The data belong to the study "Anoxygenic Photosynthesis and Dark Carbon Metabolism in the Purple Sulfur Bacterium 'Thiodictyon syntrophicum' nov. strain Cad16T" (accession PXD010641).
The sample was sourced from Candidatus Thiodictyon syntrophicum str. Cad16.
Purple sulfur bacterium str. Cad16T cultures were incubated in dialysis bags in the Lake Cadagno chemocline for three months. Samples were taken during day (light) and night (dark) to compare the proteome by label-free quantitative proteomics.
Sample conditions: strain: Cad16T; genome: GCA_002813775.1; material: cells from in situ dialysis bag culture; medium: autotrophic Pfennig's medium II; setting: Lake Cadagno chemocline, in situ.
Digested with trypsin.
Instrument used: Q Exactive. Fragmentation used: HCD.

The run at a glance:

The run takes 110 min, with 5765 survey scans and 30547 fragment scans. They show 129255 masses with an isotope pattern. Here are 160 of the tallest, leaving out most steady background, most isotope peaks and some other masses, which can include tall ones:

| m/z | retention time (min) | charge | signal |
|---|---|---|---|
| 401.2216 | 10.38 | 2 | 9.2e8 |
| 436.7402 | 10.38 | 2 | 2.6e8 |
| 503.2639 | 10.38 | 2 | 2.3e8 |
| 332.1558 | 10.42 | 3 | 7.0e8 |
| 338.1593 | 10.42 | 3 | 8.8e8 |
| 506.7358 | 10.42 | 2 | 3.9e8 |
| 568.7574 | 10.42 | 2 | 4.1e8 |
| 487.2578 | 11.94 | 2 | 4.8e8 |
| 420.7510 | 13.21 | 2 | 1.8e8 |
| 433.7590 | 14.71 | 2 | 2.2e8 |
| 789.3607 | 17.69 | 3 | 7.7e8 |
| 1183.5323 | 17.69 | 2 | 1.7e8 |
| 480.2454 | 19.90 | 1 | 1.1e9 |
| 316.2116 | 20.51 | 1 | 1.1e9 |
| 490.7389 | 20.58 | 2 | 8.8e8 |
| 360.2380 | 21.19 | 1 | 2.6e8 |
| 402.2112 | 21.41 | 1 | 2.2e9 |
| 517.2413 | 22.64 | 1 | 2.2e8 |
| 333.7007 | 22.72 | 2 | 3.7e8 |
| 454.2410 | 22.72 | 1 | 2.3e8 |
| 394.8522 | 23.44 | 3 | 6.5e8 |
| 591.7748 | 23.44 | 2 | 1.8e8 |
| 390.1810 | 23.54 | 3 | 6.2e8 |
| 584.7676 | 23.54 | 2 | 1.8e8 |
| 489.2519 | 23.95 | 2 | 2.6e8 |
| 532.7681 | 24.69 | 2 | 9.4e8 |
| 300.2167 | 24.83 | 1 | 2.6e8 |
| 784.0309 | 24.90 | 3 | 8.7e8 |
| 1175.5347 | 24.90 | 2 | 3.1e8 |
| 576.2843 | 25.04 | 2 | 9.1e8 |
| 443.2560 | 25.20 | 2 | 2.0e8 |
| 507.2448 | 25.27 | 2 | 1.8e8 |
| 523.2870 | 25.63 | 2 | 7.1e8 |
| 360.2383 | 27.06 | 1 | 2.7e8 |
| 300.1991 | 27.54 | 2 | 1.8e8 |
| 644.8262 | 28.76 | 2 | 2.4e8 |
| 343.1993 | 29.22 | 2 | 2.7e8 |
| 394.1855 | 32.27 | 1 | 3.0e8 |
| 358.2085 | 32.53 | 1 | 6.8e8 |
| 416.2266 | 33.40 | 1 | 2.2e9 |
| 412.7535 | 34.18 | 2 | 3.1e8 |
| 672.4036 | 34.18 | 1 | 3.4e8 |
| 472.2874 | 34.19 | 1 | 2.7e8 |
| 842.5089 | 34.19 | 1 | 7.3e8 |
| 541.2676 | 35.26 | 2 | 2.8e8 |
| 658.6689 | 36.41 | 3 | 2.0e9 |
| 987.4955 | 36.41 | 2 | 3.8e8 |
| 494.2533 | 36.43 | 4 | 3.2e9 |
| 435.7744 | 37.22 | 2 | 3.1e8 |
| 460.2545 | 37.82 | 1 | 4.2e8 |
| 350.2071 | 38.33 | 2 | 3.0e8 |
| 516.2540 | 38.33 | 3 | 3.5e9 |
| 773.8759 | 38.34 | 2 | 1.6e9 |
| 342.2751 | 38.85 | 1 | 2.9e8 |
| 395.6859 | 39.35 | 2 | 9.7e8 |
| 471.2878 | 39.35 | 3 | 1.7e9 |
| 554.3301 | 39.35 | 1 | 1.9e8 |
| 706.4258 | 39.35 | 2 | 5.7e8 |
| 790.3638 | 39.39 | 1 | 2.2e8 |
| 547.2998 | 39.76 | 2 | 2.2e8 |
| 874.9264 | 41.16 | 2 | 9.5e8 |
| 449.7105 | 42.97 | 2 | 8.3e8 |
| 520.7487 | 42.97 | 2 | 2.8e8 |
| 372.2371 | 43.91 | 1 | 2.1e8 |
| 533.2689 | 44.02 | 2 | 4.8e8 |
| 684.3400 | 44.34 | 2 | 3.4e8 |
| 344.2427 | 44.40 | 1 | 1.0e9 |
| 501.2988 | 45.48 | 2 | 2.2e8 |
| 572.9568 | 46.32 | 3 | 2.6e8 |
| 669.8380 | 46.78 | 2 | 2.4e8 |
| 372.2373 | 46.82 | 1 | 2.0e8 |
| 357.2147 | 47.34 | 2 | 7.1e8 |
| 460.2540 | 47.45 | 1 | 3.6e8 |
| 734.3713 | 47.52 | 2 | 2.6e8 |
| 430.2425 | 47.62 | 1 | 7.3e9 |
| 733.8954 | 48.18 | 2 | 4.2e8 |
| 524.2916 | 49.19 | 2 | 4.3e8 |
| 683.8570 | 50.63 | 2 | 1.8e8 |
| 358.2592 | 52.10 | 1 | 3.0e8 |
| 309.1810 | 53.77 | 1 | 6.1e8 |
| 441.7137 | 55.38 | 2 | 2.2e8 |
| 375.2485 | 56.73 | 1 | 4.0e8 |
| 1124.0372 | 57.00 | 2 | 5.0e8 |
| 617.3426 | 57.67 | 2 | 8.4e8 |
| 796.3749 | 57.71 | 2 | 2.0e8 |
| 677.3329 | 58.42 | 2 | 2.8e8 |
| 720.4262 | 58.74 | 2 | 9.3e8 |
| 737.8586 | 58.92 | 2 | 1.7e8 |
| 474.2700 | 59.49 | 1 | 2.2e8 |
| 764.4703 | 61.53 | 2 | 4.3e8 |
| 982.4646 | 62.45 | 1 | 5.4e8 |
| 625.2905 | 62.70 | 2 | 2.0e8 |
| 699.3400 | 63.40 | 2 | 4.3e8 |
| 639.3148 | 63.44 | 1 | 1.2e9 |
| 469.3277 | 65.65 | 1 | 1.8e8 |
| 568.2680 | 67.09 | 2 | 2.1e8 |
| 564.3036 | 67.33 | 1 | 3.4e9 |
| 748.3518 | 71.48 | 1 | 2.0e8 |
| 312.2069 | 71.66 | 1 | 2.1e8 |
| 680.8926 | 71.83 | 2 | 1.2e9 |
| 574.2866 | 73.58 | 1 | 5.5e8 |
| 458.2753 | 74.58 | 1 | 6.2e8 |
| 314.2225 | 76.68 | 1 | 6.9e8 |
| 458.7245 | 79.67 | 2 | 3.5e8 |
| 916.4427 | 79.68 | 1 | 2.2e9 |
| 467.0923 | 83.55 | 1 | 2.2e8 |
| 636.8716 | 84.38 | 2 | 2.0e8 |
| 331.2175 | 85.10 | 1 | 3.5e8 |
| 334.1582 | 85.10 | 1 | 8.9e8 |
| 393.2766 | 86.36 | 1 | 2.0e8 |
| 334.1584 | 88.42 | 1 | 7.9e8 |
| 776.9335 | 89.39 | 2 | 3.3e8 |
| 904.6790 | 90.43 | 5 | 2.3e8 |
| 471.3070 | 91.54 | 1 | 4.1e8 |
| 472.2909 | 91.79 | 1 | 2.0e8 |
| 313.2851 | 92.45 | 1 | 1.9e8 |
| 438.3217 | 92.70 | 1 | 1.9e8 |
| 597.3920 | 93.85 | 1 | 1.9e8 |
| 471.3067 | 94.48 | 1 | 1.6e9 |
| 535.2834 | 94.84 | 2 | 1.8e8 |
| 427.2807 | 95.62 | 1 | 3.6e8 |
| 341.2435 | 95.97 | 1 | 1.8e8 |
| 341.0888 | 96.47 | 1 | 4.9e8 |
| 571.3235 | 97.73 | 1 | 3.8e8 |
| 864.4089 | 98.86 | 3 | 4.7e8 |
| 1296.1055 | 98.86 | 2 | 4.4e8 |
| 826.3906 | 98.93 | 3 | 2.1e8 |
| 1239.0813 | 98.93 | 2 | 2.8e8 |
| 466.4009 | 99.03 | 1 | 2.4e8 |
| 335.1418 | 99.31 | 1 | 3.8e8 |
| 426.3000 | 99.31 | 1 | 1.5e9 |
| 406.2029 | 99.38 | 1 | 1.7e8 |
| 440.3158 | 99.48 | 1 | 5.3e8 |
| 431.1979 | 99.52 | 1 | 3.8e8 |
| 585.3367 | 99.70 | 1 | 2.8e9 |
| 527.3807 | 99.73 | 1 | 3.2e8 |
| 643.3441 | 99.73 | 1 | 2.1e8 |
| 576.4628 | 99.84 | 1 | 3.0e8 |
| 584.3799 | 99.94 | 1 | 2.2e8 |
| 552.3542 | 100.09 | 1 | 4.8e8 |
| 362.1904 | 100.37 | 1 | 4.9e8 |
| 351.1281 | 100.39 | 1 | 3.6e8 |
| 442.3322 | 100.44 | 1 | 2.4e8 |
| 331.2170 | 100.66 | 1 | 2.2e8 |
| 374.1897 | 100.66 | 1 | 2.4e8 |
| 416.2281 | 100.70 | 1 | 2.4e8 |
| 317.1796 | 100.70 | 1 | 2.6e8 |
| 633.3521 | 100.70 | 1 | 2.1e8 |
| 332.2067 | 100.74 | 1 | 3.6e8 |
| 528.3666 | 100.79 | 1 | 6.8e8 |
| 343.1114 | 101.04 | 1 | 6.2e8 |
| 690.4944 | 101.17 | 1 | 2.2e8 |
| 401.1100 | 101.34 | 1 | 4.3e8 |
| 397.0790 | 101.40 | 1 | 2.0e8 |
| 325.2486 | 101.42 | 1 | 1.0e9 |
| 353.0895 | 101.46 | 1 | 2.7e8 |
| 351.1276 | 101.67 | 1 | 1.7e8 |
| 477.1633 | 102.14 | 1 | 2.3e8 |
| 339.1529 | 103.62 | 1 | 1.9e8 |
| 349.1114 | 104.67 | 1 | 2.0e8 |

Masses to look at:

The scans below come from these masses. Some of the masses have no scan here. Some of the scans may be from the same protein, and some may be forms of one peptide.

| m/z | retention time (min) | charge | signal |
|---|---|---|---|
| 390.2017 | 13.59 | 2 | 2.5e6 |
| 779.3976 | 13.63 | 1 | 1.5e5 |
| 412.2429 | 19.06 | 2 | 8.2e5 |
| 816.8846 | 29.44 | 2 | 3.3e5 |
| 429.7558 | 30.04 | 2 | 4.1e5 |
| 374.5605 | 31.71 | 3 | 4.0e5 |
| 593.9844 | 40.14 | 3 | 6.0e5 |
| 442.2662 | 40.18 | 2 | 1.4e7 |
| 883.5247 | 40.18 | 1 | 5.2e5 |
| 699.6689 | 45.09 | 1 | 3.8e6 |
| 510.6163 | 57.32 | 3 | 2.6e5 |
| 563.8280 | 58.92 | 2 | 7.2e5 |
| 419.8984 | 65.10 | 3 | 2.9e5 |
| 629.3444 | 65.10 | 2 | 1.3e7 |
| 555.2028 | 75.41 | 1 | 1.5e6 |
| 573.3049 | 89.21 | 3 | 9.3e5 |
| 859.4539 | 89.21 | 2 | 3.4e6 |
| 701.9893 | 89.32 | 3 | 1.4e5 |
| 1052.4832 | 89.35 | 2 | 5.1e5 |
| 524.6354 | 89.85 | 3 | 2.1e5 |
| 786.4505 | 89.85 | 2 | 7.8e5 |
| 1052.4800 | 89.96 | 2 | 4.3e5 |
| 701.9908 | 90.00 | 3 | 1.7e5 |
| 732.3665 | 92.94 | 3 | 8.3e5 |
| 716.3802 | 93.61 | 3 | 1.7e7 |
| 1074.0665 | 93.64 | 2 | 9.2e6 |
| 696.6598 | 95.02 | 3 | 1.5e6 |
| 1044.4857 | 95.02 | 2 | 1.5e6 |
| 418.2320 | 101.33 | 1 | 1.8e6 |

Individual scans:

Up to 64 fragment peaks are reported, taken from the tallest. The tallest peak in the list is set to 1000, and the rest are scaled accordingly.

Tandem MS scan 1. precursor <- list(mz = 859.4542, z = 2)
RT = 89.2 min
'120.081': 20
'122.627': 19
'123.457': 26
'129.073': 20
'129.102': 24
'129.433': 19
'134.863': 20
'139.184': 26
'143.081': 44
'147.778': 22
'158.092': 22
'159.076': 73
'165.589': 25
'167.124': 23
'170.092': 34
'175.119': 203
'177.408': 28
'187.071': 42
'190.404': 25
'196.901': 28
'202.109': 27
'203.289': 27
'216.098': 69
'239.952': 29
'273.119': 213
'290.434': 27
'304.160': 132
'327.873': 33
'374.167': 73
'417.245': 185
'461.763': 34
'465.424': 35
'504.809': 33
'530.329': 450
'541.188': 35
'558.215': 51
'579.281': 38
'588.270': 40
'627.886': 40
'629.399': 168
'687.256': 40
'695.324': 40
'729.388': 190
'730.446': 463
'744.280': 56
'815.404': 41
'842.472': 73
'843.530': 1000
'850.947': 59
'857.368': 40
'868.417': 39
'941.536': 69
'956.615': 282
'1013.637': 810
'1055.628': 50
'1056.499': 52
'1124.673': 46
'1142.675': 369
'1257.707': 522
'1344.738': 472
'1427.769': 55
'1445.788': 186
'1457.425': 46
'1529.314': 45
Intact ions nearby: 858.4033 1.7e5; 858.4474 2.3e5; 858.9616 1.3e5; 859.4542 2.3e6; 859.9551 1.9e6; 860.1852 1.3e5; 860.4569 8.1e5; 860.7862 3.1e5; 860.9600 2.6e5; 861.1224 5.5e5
Peak identities:
175.119: y1
304.160: y2
417.245: y3
530.329: y4
629.399: y5
730.446: y6
843.530: y7
956.615: y8
1013.637: y9
1142.675: y10
1257.707: y11
1344.738: y12
1445.788: y13
159.076: b2
273.119: b3
374.167: b4
158.092: y1-NH3
1124.673: y10-H2O
1427.769: y13-H2O
558.215: b6-H2O
687.256: b7-H2O
744.280: b8-H2O
857.368: b9-H2O
850.947: parent-NH3 2+
187.071: internal-EG
216.098: internal-NT
Proposed sequence: TGNTSDEGIITVLLER, secure, 99%

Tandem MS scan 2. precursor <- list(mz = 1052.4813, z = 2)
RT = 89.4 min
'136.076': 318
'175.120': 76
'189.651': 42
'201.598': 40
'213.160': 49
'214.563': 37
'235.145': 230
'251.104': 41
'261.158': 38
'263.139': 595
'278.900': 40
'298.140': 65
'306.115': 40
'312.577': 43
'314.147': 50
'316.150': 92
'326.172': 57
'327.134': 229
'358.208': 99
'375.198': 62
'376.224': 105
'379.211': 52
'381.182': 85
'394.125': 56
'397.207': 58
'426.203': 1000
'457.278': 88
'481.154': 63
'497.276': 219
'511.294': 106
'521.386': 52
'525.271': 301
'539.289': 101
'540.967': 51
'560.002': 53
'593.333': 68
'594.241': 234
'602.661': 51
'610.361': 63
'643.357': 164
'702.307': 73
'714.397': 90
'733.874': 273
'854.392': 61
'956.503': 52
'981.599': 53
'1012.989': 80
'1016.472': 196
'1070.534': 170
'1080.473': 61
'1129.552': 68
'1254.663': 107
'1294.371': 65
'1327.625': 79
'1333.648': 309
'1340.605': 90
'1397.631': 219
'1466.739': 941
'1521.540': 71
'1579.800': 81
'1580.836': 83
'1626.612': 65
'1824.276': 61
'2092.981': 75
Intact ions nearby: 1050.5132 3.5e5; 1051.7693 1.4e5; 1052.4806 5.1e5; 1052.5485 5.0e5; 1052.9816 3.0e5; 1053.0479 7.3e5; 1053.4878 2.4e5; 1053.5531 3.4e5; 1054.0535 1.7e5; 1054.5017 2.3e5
Peak identities:
175.120: y1
375.198: y3
1080.473: y9
1340.605: y11
1397.631: y12
316.150: b3
594.241: b5
702.307: y6-CH4SO
1129.552: y10-CH4SO
298.140: b3-H2O
136.076: Imm-Y
Proposed sequence: LSDYDIGFLSQVM(+15.99)EDAER, probable, 90%
Further peaks fit a co-eluting peptide: VYYVLPDLANNQAWVGGPK [z=2] - b2 263.139, y4 358.208, b3 426.203, y5 457.278, b4 525.271, y6 643.357, y7 714.397, y10 1070.534, y12 1254.663, y14 1466.739

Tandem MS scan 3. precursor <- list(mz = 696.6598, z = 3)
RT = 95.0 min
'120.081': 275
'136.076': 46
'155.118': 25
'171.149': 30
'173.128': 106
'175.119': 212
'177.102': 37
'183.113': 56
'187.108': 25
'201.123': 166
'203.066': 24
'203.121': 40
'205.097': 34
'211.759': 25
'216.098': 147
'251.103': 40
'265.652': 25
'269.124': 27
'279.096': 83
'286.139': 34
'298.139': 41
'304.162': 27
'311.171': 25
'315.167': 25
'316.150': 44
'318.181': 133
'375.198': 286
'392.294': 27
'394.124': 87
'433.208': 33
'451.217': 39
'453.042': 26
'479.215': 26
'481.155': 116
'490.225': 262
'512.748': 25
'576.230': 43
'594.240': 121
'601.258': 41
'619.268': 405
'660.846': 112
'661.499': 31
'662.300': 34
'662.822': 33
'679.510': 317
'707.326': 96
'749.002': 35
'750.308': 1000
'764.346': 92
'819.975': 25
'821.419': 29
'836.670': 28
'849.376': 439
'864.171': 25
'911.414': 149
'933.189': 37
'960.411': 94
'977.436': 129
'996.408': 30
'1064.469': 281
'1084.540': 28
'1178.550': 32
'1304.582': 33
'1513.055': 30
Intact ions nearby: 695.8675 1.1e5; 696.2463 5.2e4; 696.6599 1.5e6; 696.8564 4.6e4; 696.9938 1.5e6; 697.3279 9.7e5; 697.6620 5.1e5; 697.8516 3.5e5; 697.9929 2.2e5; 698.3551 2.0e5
Relative to scan 2, this peptide measures about 15.99 Da lighter. The peaks in common include scan 2's b3, b5, y1 and y3. Moved by the same mass: that scan's y9 to 1064.469.
Peak identities:
175.119: y1
304.162: y2
375.198: y3
490.225: y4
619.268: y5
750.308: y6
849.376: y7
977.436: y8
1064.469: y9
201.123: b2
316.150: b3
479.215: b4
594.240: b5
707.326: b6
764.346: b7
911.414: b8
601.258: y5-H2O
960.411: y8-NH3
183.113: b2-H2O
298.139: b3-H2O
576.230: b5-H2O
173.128: a2
451.217: a4
177.102: internal-GF-CO
203.066: internal-SD
205.097: internal-GF
216.098: internal-SQ
251.103: internal-DY-CO
279.096: internal-DY
286.139: internal-DIG
315.167: internal-SQV
318.181: internal-IGF
394.124: internal-DYD
433.208: internal-DIGF
481.155: internal-SDYD
120.081: Imm-F
136.076: Imm-Y
Proposed sequence: LSDYDIGFLSQVMEDAER, secure, 99%

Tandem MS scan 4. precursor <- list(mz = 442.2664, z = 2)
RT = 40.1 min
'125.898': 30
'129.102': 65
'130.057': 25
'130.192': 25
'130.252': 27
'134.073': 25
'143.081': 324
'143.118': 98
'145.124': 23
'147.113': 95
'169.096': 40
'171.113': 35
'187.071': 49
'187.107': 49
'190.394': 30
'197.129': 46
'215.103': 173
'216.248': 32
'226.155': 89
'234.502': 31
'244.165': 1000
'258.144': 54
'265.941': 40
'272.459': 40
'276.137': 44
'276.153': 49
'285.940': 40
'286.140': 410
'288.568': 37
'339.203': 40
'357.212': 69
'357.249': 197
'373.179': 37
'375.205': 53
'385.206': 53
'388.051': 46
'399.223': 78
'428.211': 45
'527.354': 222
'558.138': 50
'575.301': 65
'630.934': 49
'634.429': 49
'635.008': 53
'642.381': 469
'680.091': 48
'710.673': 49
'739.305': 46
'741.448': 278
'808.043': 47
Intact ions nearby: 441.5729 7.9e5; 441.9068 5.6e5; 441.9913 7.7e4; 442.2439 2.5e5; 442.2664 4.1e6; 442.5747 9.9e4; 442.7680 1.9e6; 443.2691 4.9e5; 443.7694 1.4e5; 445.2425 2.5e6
Peak identities:
147.113: y1
244.165: y2
357.249: y3
527.354: y5
642.381: y6
741.448: y7
143.081: b2
428.211: b5
129.102: y1-H2O
226.155: y2-H2O
143.118: internal-AV-CO
171.113: internal-AV
187.071: internal-DA
187.107: internal-VD-CO
215.103: internal-VD
286.140: internal-AVD
385.206: internal-VDAV
399.223: internal-DAVL
Proposed sequence: AAVDAVLPK, secure, 99%

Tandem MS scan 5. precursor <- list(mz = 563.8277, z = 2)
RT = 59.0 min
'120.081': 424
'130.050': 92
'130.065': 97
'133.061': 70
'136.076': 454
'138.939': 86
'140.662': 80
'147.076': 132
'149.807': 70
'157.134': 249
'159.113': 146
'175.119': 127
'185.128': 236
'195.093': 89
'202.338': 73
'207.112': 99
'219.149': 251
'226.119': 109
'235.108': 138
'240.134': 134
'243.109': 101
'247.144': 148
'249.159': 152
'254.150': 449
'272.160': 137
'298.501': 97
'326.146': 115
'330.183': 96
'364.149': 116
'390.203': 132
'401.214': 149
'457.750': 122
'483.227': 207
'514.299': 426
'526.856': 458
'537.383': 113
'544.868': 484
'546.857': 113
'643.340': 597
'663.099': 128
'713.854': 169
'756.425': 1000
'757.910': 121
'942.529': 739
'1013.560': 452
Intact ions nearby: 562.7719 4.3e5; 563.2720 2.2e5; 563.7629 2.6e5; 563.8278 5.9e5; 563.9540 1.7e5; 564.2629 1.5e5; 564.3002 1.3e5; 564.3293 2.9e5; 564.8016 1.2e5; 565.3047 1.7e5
Peak identities:
175.119: y1
401.214: y3
514.299: y4
643.340: y5
756.425: y6
942.529: y8
1013.560: y9
185.128: b2
272.160: b3
254.150: b3-H2O
157.134: a2
Proposed sequence: IASVLELPER, secure, 99%

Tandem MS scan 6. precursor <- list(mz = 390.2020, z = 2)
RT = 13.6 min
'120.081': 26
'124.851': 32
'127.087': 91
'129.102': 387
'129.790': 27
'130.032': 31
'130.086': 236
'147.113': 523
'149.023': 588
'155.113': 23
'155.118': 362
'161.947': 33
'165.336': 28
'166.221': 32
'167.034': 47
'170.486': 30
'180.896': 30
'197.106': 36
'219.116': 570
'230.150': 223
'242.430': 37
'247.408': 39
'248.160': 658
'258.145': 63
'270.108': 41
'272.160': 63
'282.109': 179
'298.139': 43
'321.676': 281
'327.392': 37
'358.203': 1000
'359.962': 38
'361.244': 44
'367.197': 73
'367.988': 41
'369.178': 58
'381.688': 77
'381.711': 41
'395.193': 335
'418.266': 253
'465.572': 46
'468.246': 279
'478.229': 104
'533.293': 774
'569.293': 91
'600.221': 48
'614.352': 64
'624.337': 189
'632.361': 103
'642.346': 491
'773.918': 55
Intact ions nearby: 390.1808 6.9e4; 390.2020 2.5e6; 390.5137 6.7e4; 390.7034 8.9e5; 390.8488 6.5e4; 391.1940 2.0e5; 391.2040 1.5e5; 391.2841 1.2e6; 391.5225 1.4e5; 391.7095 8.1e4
Peak identities:
147.113: y1
248.160: y2
361.244: y3
418.266: y4
533.293: y5
632.361: y6
129.102: y1-H2O
130.086: y1-NH3
230.150: y2-H2O
258.145: y5-H2O 2+
614.352: y6-H2O
298.139: b3-CH4SO
468.246: b5-CH4SO
569.293: b6-CH4SO
219.116: a2
358.203: parent-CH4SO 2+
381.688: parent-NH3 2+
272.160: internal-GLT
Proposed sequence: M(+15.99)VDGLTK, secure, 99%

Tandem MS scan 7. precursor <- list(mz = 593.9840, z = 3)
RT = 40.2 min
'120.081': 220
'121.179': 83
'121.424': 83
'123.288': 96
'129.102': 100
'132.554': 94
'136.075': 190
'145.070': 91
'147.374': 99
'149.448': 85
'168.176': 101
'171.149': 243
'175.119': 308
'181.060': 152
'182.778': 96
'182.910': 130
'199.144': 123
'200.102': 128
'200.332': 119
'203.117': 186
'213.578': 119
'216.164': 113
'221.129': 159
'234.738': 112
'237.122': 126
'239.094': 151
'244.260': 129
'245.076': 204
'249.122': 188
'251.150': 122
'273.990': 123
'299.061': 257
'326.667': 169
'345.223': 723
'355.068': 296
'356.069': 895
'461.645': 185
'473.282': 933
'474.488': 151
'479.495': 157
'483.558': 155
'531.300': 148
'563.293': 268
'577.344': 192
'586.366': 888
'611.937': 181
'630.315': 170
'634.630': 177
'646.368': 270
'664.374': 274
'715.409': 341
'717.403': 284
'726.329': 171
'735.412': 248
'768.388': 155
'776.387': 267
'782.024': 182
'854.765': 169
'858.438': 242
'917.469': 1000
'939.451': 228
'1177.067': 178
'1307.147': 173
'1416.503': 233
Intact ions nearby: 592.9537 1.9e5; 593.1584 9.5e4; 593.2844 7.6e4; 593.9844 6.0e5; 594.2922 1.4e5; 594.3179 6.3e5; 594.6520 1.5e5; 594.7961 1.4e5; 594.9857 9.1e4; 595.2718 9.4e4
Peak identities:
175.119: y1
345.223: y3
473.282: y4
586.366: y5
715.409: y6
917.469: y8
199.144: b2
577.344: b6
664.374: b7
735.412: b8
646.368: b7-H2O
717.403: b8-H2O
171.149: a2
Proposed sequence: VVLHGASAQSDELQGLR, secure, 99%

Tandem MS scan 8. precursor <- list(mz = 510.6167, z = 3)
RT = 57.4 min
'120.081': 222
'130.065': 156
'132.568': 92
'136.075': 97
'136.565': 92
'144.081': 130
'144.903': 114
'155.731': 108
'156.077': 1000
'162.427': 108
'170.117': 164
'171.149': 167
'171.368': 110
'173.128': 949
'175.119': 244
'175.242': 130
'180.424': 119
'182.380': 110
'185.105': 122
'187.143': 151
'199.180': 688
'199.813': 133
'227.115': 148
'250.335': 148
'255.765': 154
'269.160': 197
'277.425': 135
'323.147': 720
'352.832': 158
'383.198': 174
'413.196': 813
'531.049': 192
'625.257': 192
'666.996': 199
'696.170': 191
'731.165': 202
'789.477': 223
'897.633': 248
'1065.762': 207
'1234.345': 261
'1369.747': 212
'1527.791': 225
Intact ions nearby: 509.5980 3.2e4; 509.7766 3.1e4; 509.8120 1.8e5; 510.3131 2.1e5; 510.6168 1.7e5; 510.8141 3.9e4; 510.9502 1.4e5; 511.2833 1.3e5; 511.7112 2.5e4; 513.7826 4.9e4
Peak identities: none
Proposed sequence: not identified

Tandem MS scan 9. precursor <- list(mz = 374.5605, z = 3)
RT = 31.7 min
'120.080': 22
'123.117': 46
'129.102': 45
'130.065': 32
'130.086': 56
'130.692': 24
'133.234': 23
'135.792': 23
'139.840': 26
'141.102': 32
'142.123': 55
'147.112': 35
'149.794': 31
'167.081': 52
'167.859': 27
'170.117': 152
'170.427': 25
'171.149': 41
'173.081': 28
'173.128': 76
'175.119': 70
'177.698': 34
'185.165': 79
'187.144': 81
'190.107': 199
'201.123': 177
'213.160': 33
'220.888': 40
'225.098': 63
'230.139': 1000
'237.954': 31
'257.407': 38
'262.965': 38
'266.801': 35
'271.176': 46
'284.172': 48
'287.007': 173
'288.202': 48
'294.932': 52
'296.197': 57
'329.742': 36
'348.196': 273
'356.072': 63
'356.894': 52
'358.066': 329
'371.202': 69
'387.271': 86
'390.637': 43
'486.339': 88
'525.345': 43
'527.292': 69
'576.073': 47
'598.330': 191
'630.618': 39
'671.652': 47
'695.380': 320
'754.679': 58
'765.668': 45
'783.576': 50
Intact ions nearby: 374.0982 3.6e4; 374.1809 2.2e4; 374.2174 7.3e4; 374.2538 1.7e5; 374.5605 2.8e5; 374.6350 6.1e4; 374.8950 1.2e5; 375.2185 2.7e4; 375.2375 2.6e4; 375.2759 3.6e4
Peak identities:
147.112: y1
284.172: y2
371.202: y3
527.292: y5
598.330: y6
695.380: y7
348.196: y7 2+
129.102: y1-H2O
130.086: y1-NH3
296.197: b3-H2O
187.144: a2
Proposed sequence: LTVLPAGVSHK, secure, 99%

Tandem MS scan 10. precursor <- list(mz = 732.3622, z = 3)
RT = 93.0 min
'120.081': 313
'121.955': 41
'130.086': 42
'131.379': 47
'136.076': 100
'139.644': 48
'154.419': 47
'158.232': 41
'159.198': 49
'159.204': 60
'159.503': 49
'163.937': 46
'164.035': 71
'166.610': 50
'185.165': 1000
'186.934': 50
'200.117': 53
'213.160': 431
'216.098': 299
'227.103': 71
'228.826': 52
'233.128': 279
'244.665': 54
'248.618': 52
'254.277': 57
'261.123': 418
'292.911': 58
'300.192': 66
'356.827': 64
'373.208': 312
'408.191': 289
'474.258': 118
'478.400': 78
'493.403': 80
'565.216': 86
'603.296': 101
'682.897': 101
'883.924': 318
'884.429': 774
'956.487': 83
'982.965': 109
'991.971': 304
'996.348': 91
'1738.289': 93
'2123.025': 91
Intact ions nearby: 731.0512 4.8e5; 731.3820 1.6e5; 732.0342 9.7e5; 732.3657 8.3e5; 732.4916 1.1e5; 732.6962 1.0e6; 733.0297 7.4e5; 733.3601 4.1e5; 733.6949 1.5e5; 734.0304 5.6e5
Peak identities: none
Proposed sequence: unassigned

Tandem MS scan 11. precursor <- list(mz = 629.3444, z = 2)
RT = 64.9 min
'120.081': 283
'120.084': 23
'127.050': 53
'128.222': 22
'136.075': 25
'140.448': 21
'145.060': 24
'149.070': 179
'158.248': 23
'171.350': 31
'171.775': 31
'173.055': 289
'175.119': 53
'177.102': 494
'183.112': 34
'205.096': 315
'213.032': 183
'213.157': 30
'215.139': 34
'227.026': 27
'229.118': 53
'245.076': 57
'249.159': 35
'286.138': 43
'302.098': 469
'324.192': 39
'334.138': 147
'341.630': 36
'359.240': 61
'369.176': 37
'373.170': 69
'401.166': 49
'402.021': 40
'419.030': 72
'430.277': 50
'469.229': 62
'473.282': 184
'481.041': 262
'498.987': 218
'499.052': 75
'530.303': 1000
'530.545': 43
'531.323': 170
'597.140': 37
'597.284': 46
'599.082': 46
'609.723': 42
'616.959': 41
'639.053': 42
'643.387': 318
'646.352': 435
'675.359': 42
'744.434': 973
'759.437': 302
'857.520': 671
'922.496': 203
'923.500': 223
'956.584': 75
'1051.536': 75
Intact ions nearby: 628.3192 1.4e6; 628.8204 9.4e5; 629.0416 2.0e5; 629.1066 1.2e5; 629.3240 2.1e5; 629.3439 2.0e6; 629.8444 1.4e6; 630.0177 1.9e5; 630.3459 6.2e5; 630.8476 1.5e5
Peak identities:
175.119: y1
473.282: y5
530.303: y6
643.387: y7
744.434: y8
857.520: y9
956.584: y10
173.055: b2
302.098: b3
401.166: b4
597.284: b6-H2O
145.060: a2
373.170: a4
213.157: internal-VL
215.139: internal-LT
229.118: internal-EV
245.076: internal-DE
Proposed sequence: GDEVLTLGGIAGR, secure, 99%
Further peaks fit a co-eluting peptide: GFEYLDTAAIR [z=2] - b2 205.096, b3 334.138, y3 359.240, y4 430.277, y5 531.323, y6 646.352, y7 759.437, y8 922.496, y9 1051.536

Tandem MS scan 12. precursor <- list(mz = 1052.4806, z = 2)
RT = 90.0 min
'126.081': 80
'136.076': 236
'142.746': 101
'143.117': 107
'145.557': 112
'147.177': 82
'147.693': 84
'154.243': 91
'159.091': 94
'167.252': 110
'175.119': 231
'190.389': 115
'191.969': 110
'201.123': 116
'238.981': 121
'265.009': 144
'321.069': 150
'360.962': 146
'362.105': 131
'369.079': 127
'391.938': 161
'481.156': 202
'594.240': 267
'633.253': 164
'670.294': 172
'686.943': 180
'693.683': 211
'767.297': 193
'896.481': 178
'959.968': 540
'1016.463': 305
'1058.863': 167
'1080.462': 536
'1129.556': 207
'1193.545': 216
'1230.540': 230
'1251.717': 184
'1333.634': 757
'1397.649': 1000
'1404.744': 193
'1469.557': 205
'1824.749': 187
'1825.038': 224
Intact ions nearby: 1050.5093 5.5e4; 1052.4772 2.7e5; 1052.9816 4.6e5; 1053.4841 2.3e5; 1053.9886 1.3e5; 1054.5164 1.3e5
The same precursor as scan 2. Shared peaks include that scan's b5, y1 and y9.
Peak identities:
175.119: y1
1080.462: y9
1193.545: y10
201.123: b2
594.240: b5
1016.463: y9-CH4SO
1333.634: y12-CH4SO
481.156: internal-SDYD
136.076: Imm-Y
Proposed sequence: LSDYDIGFLSQVM(+15.99)EDAER, probable, 90%

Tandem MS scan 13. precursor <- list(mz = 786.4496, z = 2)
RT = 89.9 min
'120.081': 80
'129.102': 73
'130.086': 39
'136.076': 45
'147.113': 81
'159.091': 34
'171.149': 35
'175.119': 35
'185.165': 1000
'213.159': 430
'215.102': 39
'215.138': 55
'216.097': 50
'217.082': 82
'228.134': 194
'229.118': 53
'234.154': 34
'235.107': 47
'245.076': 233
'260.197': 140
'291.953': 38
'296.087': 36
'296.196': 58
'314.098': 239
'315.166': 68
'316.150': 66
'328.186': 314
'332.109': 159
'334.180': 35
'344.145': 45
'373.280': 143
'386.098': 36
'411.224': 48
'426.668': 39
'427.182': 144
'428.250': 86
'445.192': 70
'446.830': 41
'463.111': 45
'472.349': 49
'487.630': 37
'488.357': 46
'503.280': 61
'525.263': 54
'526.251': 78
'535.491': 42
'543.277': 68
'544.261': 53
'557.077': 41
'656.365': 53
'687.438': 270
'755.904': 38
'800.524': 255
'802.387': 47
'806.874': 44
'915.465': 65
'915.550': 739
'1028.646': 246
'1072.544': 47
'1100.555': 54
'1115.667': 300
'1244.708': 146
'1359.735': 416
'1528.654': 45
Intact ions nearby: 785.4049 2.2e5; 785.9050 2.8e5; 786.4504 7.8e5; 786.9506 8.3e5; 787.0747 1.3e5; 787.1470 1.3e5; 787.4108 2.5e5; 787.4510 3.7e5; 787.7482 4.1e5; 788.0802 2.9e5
Peak identities:
147.113: y1
260.197: y2
373.280: y3
472.349: y4
687.438: y6
800.524: y7
915.550: y8
1115.667: y10
1244.708: y11
1359.735: y12
213.159: b2
328.186: b3
544.261: b5
1100.555: b10
129.102: y1-H2O
130.086: y1-NH3
526.251: b5-H2O
185.165: a2
1072.544: a10
215.102: internal-VD
216.097: internal-SQ
217.082: internal-ES
228.134: internal-QV
229.118: internal-ID
245.076: internal-DE
314.098: internal-DES-H2O
315.166: internal-SQV
316.150: internal-SID
332.109: internal-DES
344.145: internal-VDE
428.250: internal-LSQV
445.192: internal-DESI
Proposed sequence: LVDESIDLSQVLLK, secure, 99%

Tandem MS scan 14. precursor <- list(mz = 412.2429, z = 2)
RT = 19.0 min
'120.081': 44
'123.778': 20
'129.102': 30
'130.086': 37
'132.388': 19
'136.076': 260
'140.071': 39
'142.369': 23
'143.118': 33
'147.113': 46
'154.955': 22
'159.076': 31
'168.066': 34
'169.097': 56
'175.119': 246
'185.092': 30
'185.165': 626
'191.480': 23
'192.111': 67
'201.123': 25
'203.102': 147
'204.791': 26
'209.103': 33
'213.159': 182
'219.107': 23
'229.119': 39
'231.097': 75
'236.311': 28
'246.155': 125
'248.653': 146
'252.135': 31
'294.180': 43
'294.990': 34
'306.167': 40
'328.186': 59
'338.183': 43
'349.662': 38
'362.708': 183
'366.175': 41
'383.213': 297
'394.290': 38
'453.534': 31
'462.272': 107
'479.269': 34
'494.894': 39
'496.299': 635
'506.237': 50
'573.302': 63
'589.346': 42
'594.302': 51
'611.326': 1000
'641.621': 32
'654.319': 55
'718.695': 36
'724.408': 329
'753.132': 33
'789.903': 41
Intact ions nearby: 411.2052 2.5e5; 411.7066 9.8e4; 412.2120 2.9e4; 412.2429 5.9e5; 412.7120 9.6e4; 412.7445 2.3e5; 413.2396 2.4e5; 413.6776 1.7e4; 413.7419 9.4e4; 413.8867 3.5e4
Peak identities:
175.119: y1
246.155: y2
383.213: y3
496.299: y4
248.653: y4 2+
611.326: y5
306.167: y5 2+
724.408: y6
362.708: y6 2+
213.159: b2
328.186: b3
479.269: y4-NH3
594.302: y5-NH3
185.165: a2
201.123: internal-LD-CO
209.103: internal-HA
229.119: internal-LD
366.175: internal-DLH
Proposed sequence: VLDLHAR, secure, 99%

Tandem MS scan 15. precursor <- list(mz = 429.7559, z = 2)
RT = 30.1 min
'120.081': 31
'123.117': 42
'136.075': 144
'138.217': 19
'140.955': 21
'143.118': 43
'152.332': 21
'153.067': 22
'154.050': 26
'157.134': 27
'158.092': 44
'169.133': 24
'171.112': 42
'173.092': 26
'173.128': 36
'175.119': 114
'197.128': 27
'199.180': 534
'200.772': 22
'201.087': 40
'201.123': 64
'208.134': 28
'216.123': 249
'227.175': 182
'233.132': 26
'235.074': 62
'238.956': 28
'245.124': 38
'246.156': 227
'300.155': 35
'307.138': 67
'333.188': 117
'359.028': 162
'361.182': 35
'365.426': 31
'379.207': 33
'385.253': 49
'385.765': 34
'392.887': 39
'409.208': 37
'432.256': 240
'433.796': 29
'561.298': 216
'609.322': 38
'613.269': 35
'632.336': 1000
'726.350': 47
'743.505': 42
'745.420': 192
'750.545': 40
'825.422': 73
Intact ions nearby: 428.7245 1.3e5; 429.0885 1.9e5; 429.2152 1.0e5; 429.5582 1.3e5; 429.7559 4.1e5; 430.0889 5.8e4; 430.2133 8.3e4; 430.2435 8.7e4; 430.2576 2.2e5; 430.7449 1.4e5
Peak identities:
175.119: y1
333.188: y3
432.256: y4
561.298: y5
632.336: y6
745.420: y7
227.175: b2
158.092: y1-NH3
245.124: y2-NH3
199.180: a2
143.118: internal-VA-CO
171.112: internal-VA
173.092: internal-AE-CO
201.087: internal-AE
300.155: internal-AEV
Proposed sequence: LLAEVASR, secure, 99%

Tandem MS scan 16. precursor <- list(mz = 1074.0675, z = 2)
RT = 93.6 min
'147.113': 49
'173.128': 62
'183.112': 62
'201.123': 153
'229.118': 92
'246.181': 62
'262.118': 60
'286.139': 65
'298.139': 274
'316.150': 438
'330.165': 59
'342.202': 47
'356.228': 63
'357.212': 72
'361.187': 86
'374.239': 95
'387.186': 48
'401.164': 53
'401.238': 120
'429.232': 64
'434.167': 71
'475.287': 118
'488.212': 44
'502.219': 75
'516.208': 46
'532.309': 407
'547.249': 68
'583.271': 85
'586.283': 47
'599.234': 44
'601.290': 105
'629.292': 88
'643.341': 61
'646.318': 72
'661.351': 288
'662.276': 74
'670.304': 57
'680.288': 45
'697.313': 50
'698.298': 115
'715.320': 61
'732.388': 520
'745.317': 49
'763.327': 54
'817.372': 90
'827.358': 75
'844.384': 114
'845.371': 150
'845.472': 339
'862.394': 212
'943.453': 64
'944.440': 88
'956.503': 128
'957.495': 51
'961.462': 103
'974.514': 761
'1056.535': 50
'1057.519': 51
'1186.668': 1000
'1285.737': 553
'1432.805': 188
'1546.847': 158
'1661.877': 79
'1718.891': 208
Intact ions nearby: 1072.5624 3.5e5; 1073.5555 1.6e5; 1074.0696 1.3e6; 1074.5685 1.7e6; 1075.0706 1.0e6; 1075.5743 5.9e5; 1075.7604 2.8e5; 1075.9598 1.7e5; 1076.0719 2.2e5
Peak identities:
147.113: y1
246.181: y2
374.239: y3
475.287: y4
532.309: y5
661.351: y6
732.388: y7
845.472: y8
974.514: y9
1186.668: y11
1285.737: y12
1432.805: y13
1546.847: y14
1661.877: y15
1718.891: y16
201.123: b2
316.150: b3
429.232: b4
715.320: b7
862.394: b8
961.462: b9
356.228: y3-H2O
357.212: y3-NH3
643.341: y6-H2O
956.503: y9-H2O
957.495: y9-NH3
183.112: b2-H2O
298.139: b3-H2O
583.271: b6-H2O
697.313: b7-H2O
698.298: b7-NH3
844.384: b8-H2O
845.371: b8-NH3
943.453: b9-H2O
944.440: b9-NH3
1056.535: b10-H2O
1057.519: b10-NH3
173.128: a2
401.238: a4
229.118: internal-DL
262.118: internal-NF
286.139: internal-DLG
330.165: internal-TDL
342.202: internal-LVE
361.187: internal-NFV
387.186: internal-TDLG
401.164: internal-DLGD
434.167: internal-GDNF
Proposed sequence: VTDLGDNFVLVEIAEGTQVK, secure, 99%

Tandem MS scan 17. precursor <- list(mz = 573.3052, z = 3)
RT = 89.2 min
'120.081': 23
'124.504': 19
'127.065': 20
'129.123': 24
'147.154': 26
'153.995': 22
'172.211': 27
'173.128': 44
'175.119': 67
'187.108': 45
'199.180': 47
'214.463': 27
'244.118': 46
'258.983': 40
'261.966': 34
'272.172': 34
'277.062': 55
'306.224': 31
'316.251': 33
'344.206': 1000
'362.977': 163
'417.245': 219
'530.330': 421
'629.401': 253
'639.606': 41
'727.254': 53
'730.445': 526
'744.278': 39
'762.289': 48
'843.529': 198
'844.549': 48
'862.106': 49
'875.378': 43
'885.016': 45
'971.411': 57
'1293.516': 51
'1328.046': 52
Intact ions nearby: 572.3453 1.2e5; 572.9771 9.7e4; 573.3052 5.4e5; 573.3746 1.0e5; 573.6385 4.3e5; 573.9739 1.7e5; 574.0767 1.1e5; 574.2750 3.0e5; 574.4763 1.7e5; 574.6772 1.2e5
Same neutral mass as scan 1, at another charge and at about the same time. The peaks in common include scan 1's y1, y3, y4, y5, y6 and y7.
Peak identities:
175.119: y1
417.245: y3
530.330: y4
629.401: y5
730.445: y6
843.529: y7
762.289: b8
875.378: b9
744.278: b8-H2O
Proposed sequence: TGNTSDEGIITVLLER, probable, 90%

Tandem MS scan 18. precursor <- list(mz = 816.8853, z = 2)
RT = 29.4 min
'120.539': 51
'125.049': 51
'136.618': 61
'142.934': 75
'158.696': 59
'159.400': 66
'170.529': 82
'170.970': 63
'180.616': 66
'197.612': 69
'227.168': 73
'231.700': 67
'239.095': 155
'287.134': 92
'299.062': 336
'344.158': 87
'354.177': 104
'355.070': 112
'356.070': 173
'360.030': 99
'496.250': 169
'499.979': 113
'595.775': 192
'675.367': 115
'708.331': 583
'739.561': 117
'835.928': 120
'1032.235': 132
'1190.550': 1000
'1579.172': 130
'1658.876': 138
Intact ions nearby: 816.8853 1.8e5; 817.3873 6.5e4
Peak identities:
496.250: y4
708.331: y6
1190.550: y12
595.775: y12 2+
354.177: b4-H2O
287.134: internal-SQA
344.158: internal-GSQA
Proposed sequence: VGSQAPAGAADPDYASR, uncertain, 60% / something unlisted, uncertain, 40%

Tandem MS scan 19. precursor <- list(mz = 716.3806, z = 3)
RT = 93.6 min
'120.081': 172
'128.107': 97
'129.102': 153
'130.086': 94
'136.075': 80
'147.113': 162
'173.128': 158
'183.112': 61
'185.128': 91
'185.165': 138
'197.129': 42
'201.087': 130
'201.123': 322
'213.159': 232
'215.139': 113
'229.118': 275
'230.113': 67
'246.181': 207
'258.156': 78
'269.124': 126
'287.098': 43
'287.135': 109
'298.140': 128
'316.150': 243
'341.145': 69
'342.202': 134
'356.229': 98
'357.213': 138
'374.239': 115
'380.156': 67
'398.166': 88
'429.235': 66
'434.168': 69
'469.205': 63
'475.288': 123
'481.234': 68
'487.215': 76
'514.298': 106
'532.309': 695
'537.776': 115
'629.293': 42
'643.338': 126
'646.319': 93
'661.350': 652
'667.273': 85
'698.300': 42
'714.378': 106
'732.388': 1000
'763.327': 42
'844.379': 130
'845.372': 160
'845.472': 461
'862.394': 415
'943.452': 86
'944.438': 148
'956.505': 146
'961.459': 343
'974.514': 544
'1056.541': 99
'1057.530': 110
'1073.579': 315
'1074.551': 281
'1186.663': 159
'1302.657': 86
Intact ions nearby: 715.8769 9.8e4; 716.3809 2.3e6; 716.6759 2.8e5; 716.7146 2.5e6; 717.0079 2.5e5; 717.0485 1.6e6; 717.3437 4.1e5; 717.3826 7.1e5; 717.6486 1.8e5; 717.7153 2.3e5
The same neutral mass as scan 16, in a different charge state and at about the same time. Recurring here: scan 16's y3, y4, y5, y6, y7, y8, y9 and y11.
Peak identities:
147.113: y1
246.181: y2
374.239: y3
475.288: y4
532.309: y5
661.350: y6
732.388: y7
845.472: y8
974.514: y9
1073.579: y10
1186.663: y11
201.123: b2
316.150: b3
429.235: b4
862.394: b8
961.459: b9
1074.551: b10
1302.657: b12
129.102: y1-H2O
130.086: y1-NH3
356.229: y3-H2O
357.213: y3-NH3
514.298: y5-H2O
643.338: y6-H2O
714.378: y7-H2O
956.505: y9-H2O
183.112: b2-H2O
298.140: b3-H2O
698.300: b7-NH3
844.379: b8-H2O
845.372: b8-NH3
943.452: b9-H2O
944.438: b9-NH3
1056.541: b10-H2O
173.128: a2
185.128: internal-IA
185.165: internal-VL-CO
201.087: internal-AE
213.159: internal-VL
229.118: internal-DL
230.113: internal-TQ
269.124: internal-GTQ-H2O
287.098: internal-GDN
287.135: internal-GTQ
342.202: internal-LVE
434.168: internal-GDNF
120.081: Imm-F
Proposed sequence: VTDLGDNFVLVEIAEGTQVK, secure, 99%

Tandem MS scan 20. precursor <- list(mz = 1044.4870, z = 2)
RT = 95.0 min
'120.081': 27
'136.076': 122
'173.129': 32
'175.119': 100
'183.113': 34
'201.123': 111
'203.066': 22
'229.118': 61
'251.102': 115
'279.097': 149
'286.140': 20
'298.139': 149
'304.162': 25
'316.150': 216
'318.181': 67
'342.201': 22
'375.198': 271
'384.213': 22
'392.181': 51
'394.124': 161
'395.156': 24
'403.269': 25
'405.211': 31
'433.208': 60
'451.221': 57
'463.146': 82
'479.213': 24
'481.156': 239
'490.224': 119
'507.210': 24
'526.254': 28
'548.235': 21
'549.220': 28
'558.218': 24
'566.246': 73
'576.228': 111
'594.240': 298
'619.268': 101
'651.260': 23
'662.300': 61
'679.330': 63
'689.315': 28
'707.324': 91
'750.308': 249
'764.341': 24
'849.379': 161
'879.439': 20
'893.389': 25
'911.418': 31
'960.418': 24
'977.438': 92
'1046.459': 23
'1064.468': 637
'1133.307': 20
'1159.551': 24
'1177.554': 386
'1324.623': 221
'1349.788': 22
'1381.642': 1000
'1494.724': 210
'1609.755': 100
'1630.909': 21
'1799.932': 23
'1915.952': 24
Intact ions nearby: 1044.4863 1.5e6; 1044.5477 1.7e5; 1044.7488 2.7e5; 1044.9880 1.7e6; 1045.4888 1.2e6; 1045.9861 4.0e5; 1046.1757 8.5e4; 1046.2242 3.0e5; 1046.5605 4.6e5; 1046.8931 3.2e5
The same neutral mass as scan 3, in a different charge state and at about the same time. Recurring here: scan 3's y2, y3, y4, y5, y6, y7, y8 and y9.
Peak identities:
175.119: y1
304.162: y2
375.198: y3
490.224: y4
619.268: y5
750.308: y6
849.379: y7
977.438: y8
1064.468: y9
1177.554: y10
1324.623: y11
1381.642: y12
1494.724: y13
1609.755: y14
201.123: b2
316.150: b3
479.213: b4
594.240: b5
707.324: b6
764.341: b7
911.418: b8
960.418: y8-NH3
1046.459: y9-H2O
1159.551: y10-H2O
183.113: b2-H2O
298.139: b3-H2O
576.228: b5-H2O
689.315: b6-H2O
173.129: a2
451.221: a4
566.246: a5
679.330: a6
203.066: internal-SD
229.118: internal-DI
251.102: internal-DY-CO
279.097: internal-DY
286.140: internal-DIG
318.181: internal-IGF
392.181: internal-YDI
394.124: internal-DYD
405.211: internal-GFLS
433.208: internal-DIGF
481.156: internal-SDYD
507.210: internal-DYDI
120.081: Imm-F
136.076: Imm-Y
Proposed sequence: LSDYDIGFLSQVMEDAER, secure, 99%

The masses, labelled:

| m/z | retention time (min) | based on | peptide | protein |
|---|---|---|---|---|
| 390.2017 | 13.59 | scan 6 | M(+15.99)VDGLTK | Sec translocon accessory complex subunit YajC (A0A2K8UG04) |
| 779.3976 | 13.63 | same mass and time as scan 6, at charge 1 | M(+15.99)VDGLTK | Sec translocon accessory complex subunit YajC (A0A2K8UG04) |
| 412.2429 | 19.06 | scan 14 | VLDLHAR | Uncharacterized protein (A0A2K8UAU0) |
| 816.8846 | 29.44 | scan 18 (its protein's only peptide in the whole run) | VGSQAPAGAADPDYASR (uncertain) | Uncharacterized protein (A0A2K8U4S6), if the peptide is right (rests on one peptide) |
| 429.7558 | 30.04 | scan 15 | LLAEVASR | non-specific protein-tyrosine kinase (A0A2K8UDP1) |
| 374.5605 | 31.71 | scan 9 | LTVLPAGVSHK | non-specific protein-tyrosine kinase (A0A2K8UDP1) |
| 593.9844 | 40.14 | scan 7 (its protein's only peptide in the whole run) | VVLHGASAQSDELQGLR | phosphomannomutase (A0A2K8UH04) (rests on one peptide) |
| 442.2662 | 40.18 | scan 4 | AAVDAVLPK | Sec translocon accessory complex subunit YajC (A0A2K8UG04) |
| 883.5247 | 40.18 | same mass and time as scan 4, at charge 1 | AAVDAVLPK | Sec translocon accessory complex subunit YajC (A0A2K8UG04) |
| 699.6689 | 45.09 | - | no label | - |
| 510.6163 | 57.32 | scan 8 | no label | - |
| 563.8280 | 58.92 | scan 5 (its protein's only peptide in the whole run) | IASVLELPER | Glucoamylase (A0A2K8UGY6) (rests on one peptide) |
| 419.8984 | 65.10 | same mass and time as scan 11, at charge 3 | GDEVLTLGGIAGR | Sec translocon accessory complex subunit YajC (A0A2K8UG04) |
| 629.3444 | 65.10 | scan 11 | GDEVLTLGGIAGR | Sec translocon accessory complex subunit YajC (A0A2K8UG04) |
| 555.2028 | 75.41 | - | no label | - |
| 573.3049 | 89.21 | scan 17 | TGNTSDEGIITVLLER | Uncharacterized protein (A0A2K8UAU0) |
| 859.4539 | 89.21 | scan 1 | TGNTSDEGIITVLLER | Uncharacterized protein (A0A2K8UAU0) |
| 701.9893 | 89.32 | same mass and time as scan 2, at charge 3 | LSDYDIGFLSQVM(+15.99)EDAER | Uncharacterized protein (A0A2K8UAU0) |
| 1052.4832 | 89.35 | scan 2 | LSDYDIGFLSQVM(+15.99)EDAER | Uncharacterized protein (A0A2K8UAU0) |
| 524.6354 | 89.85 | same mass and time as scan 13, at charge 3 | LVDESIDLSQVLLK | non-specific protein-tyrosine kinase (A0A2K8UDP1) |
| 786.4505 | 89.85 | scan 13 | LVDESIDLSQVLLK | non-specific protein-tyrosine kinase (A0A2K8UDP1) |
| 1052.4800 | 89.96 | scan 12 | LSDYDIGFLSQVM(+15.99)EDAER | Uncharacterized protein (A0A2K8UAU0) |
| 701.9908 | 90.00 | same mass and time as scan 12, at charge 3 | LSDYDIGFLSQVM(+15.99)EDAER | Uncharacterized protein (A0A2K8UAU0) |
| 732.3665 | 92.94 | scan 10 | no label | - |
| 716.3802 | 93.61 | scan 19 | VTDLGDNFVLVEIAEGTQVK | Sec translocon accessory complex subunit YajC (A0A2K8UG04) |
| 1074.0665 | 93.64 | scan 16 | VTDLGDNFVLVEIAEGTQVK | Sec translocon accessory complex subunit YajC (A0A2K8UG04) |
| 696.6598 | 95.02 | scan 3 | LSDYDIGFLSQVMEDAER | Uncharacterized protein (A0A2K8UAU0) |
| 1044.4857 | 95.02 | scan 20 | LSDYDIGFLSQVMEDAER | Uncharacterized protein (A0A2K8UAU0) |
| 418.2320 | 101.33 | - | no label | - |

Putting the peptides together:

- Scans 1, 2, 3, 12, 14, 17 and 20: 3 peptides of Uncharacterized protein (THSYN_18235, A0A2K8UAU0, Candidatus Thiodictyon). These scans cover residues 2-17, 26-32 and 39-56 of its 95 residues.
- Scans 4, 6, 11, 16 and 19: 4 peptides of Sec translocon accessory complex subunit YajC (THSYN_28340, A0A2K8UG04, Candidatus Thiodictyon). These scans cover residues 55-94 and 98-106 of its 112 residues.
- Scans 9, 13 and 15: 3 peptides of non-specific protein-tyrosine kinase (THSYN_21215, A0A2K8UDP1, Candidatus Thiodictyon). These scans cover residues 170-183, 189-199 and 213-220 of its 319 residues.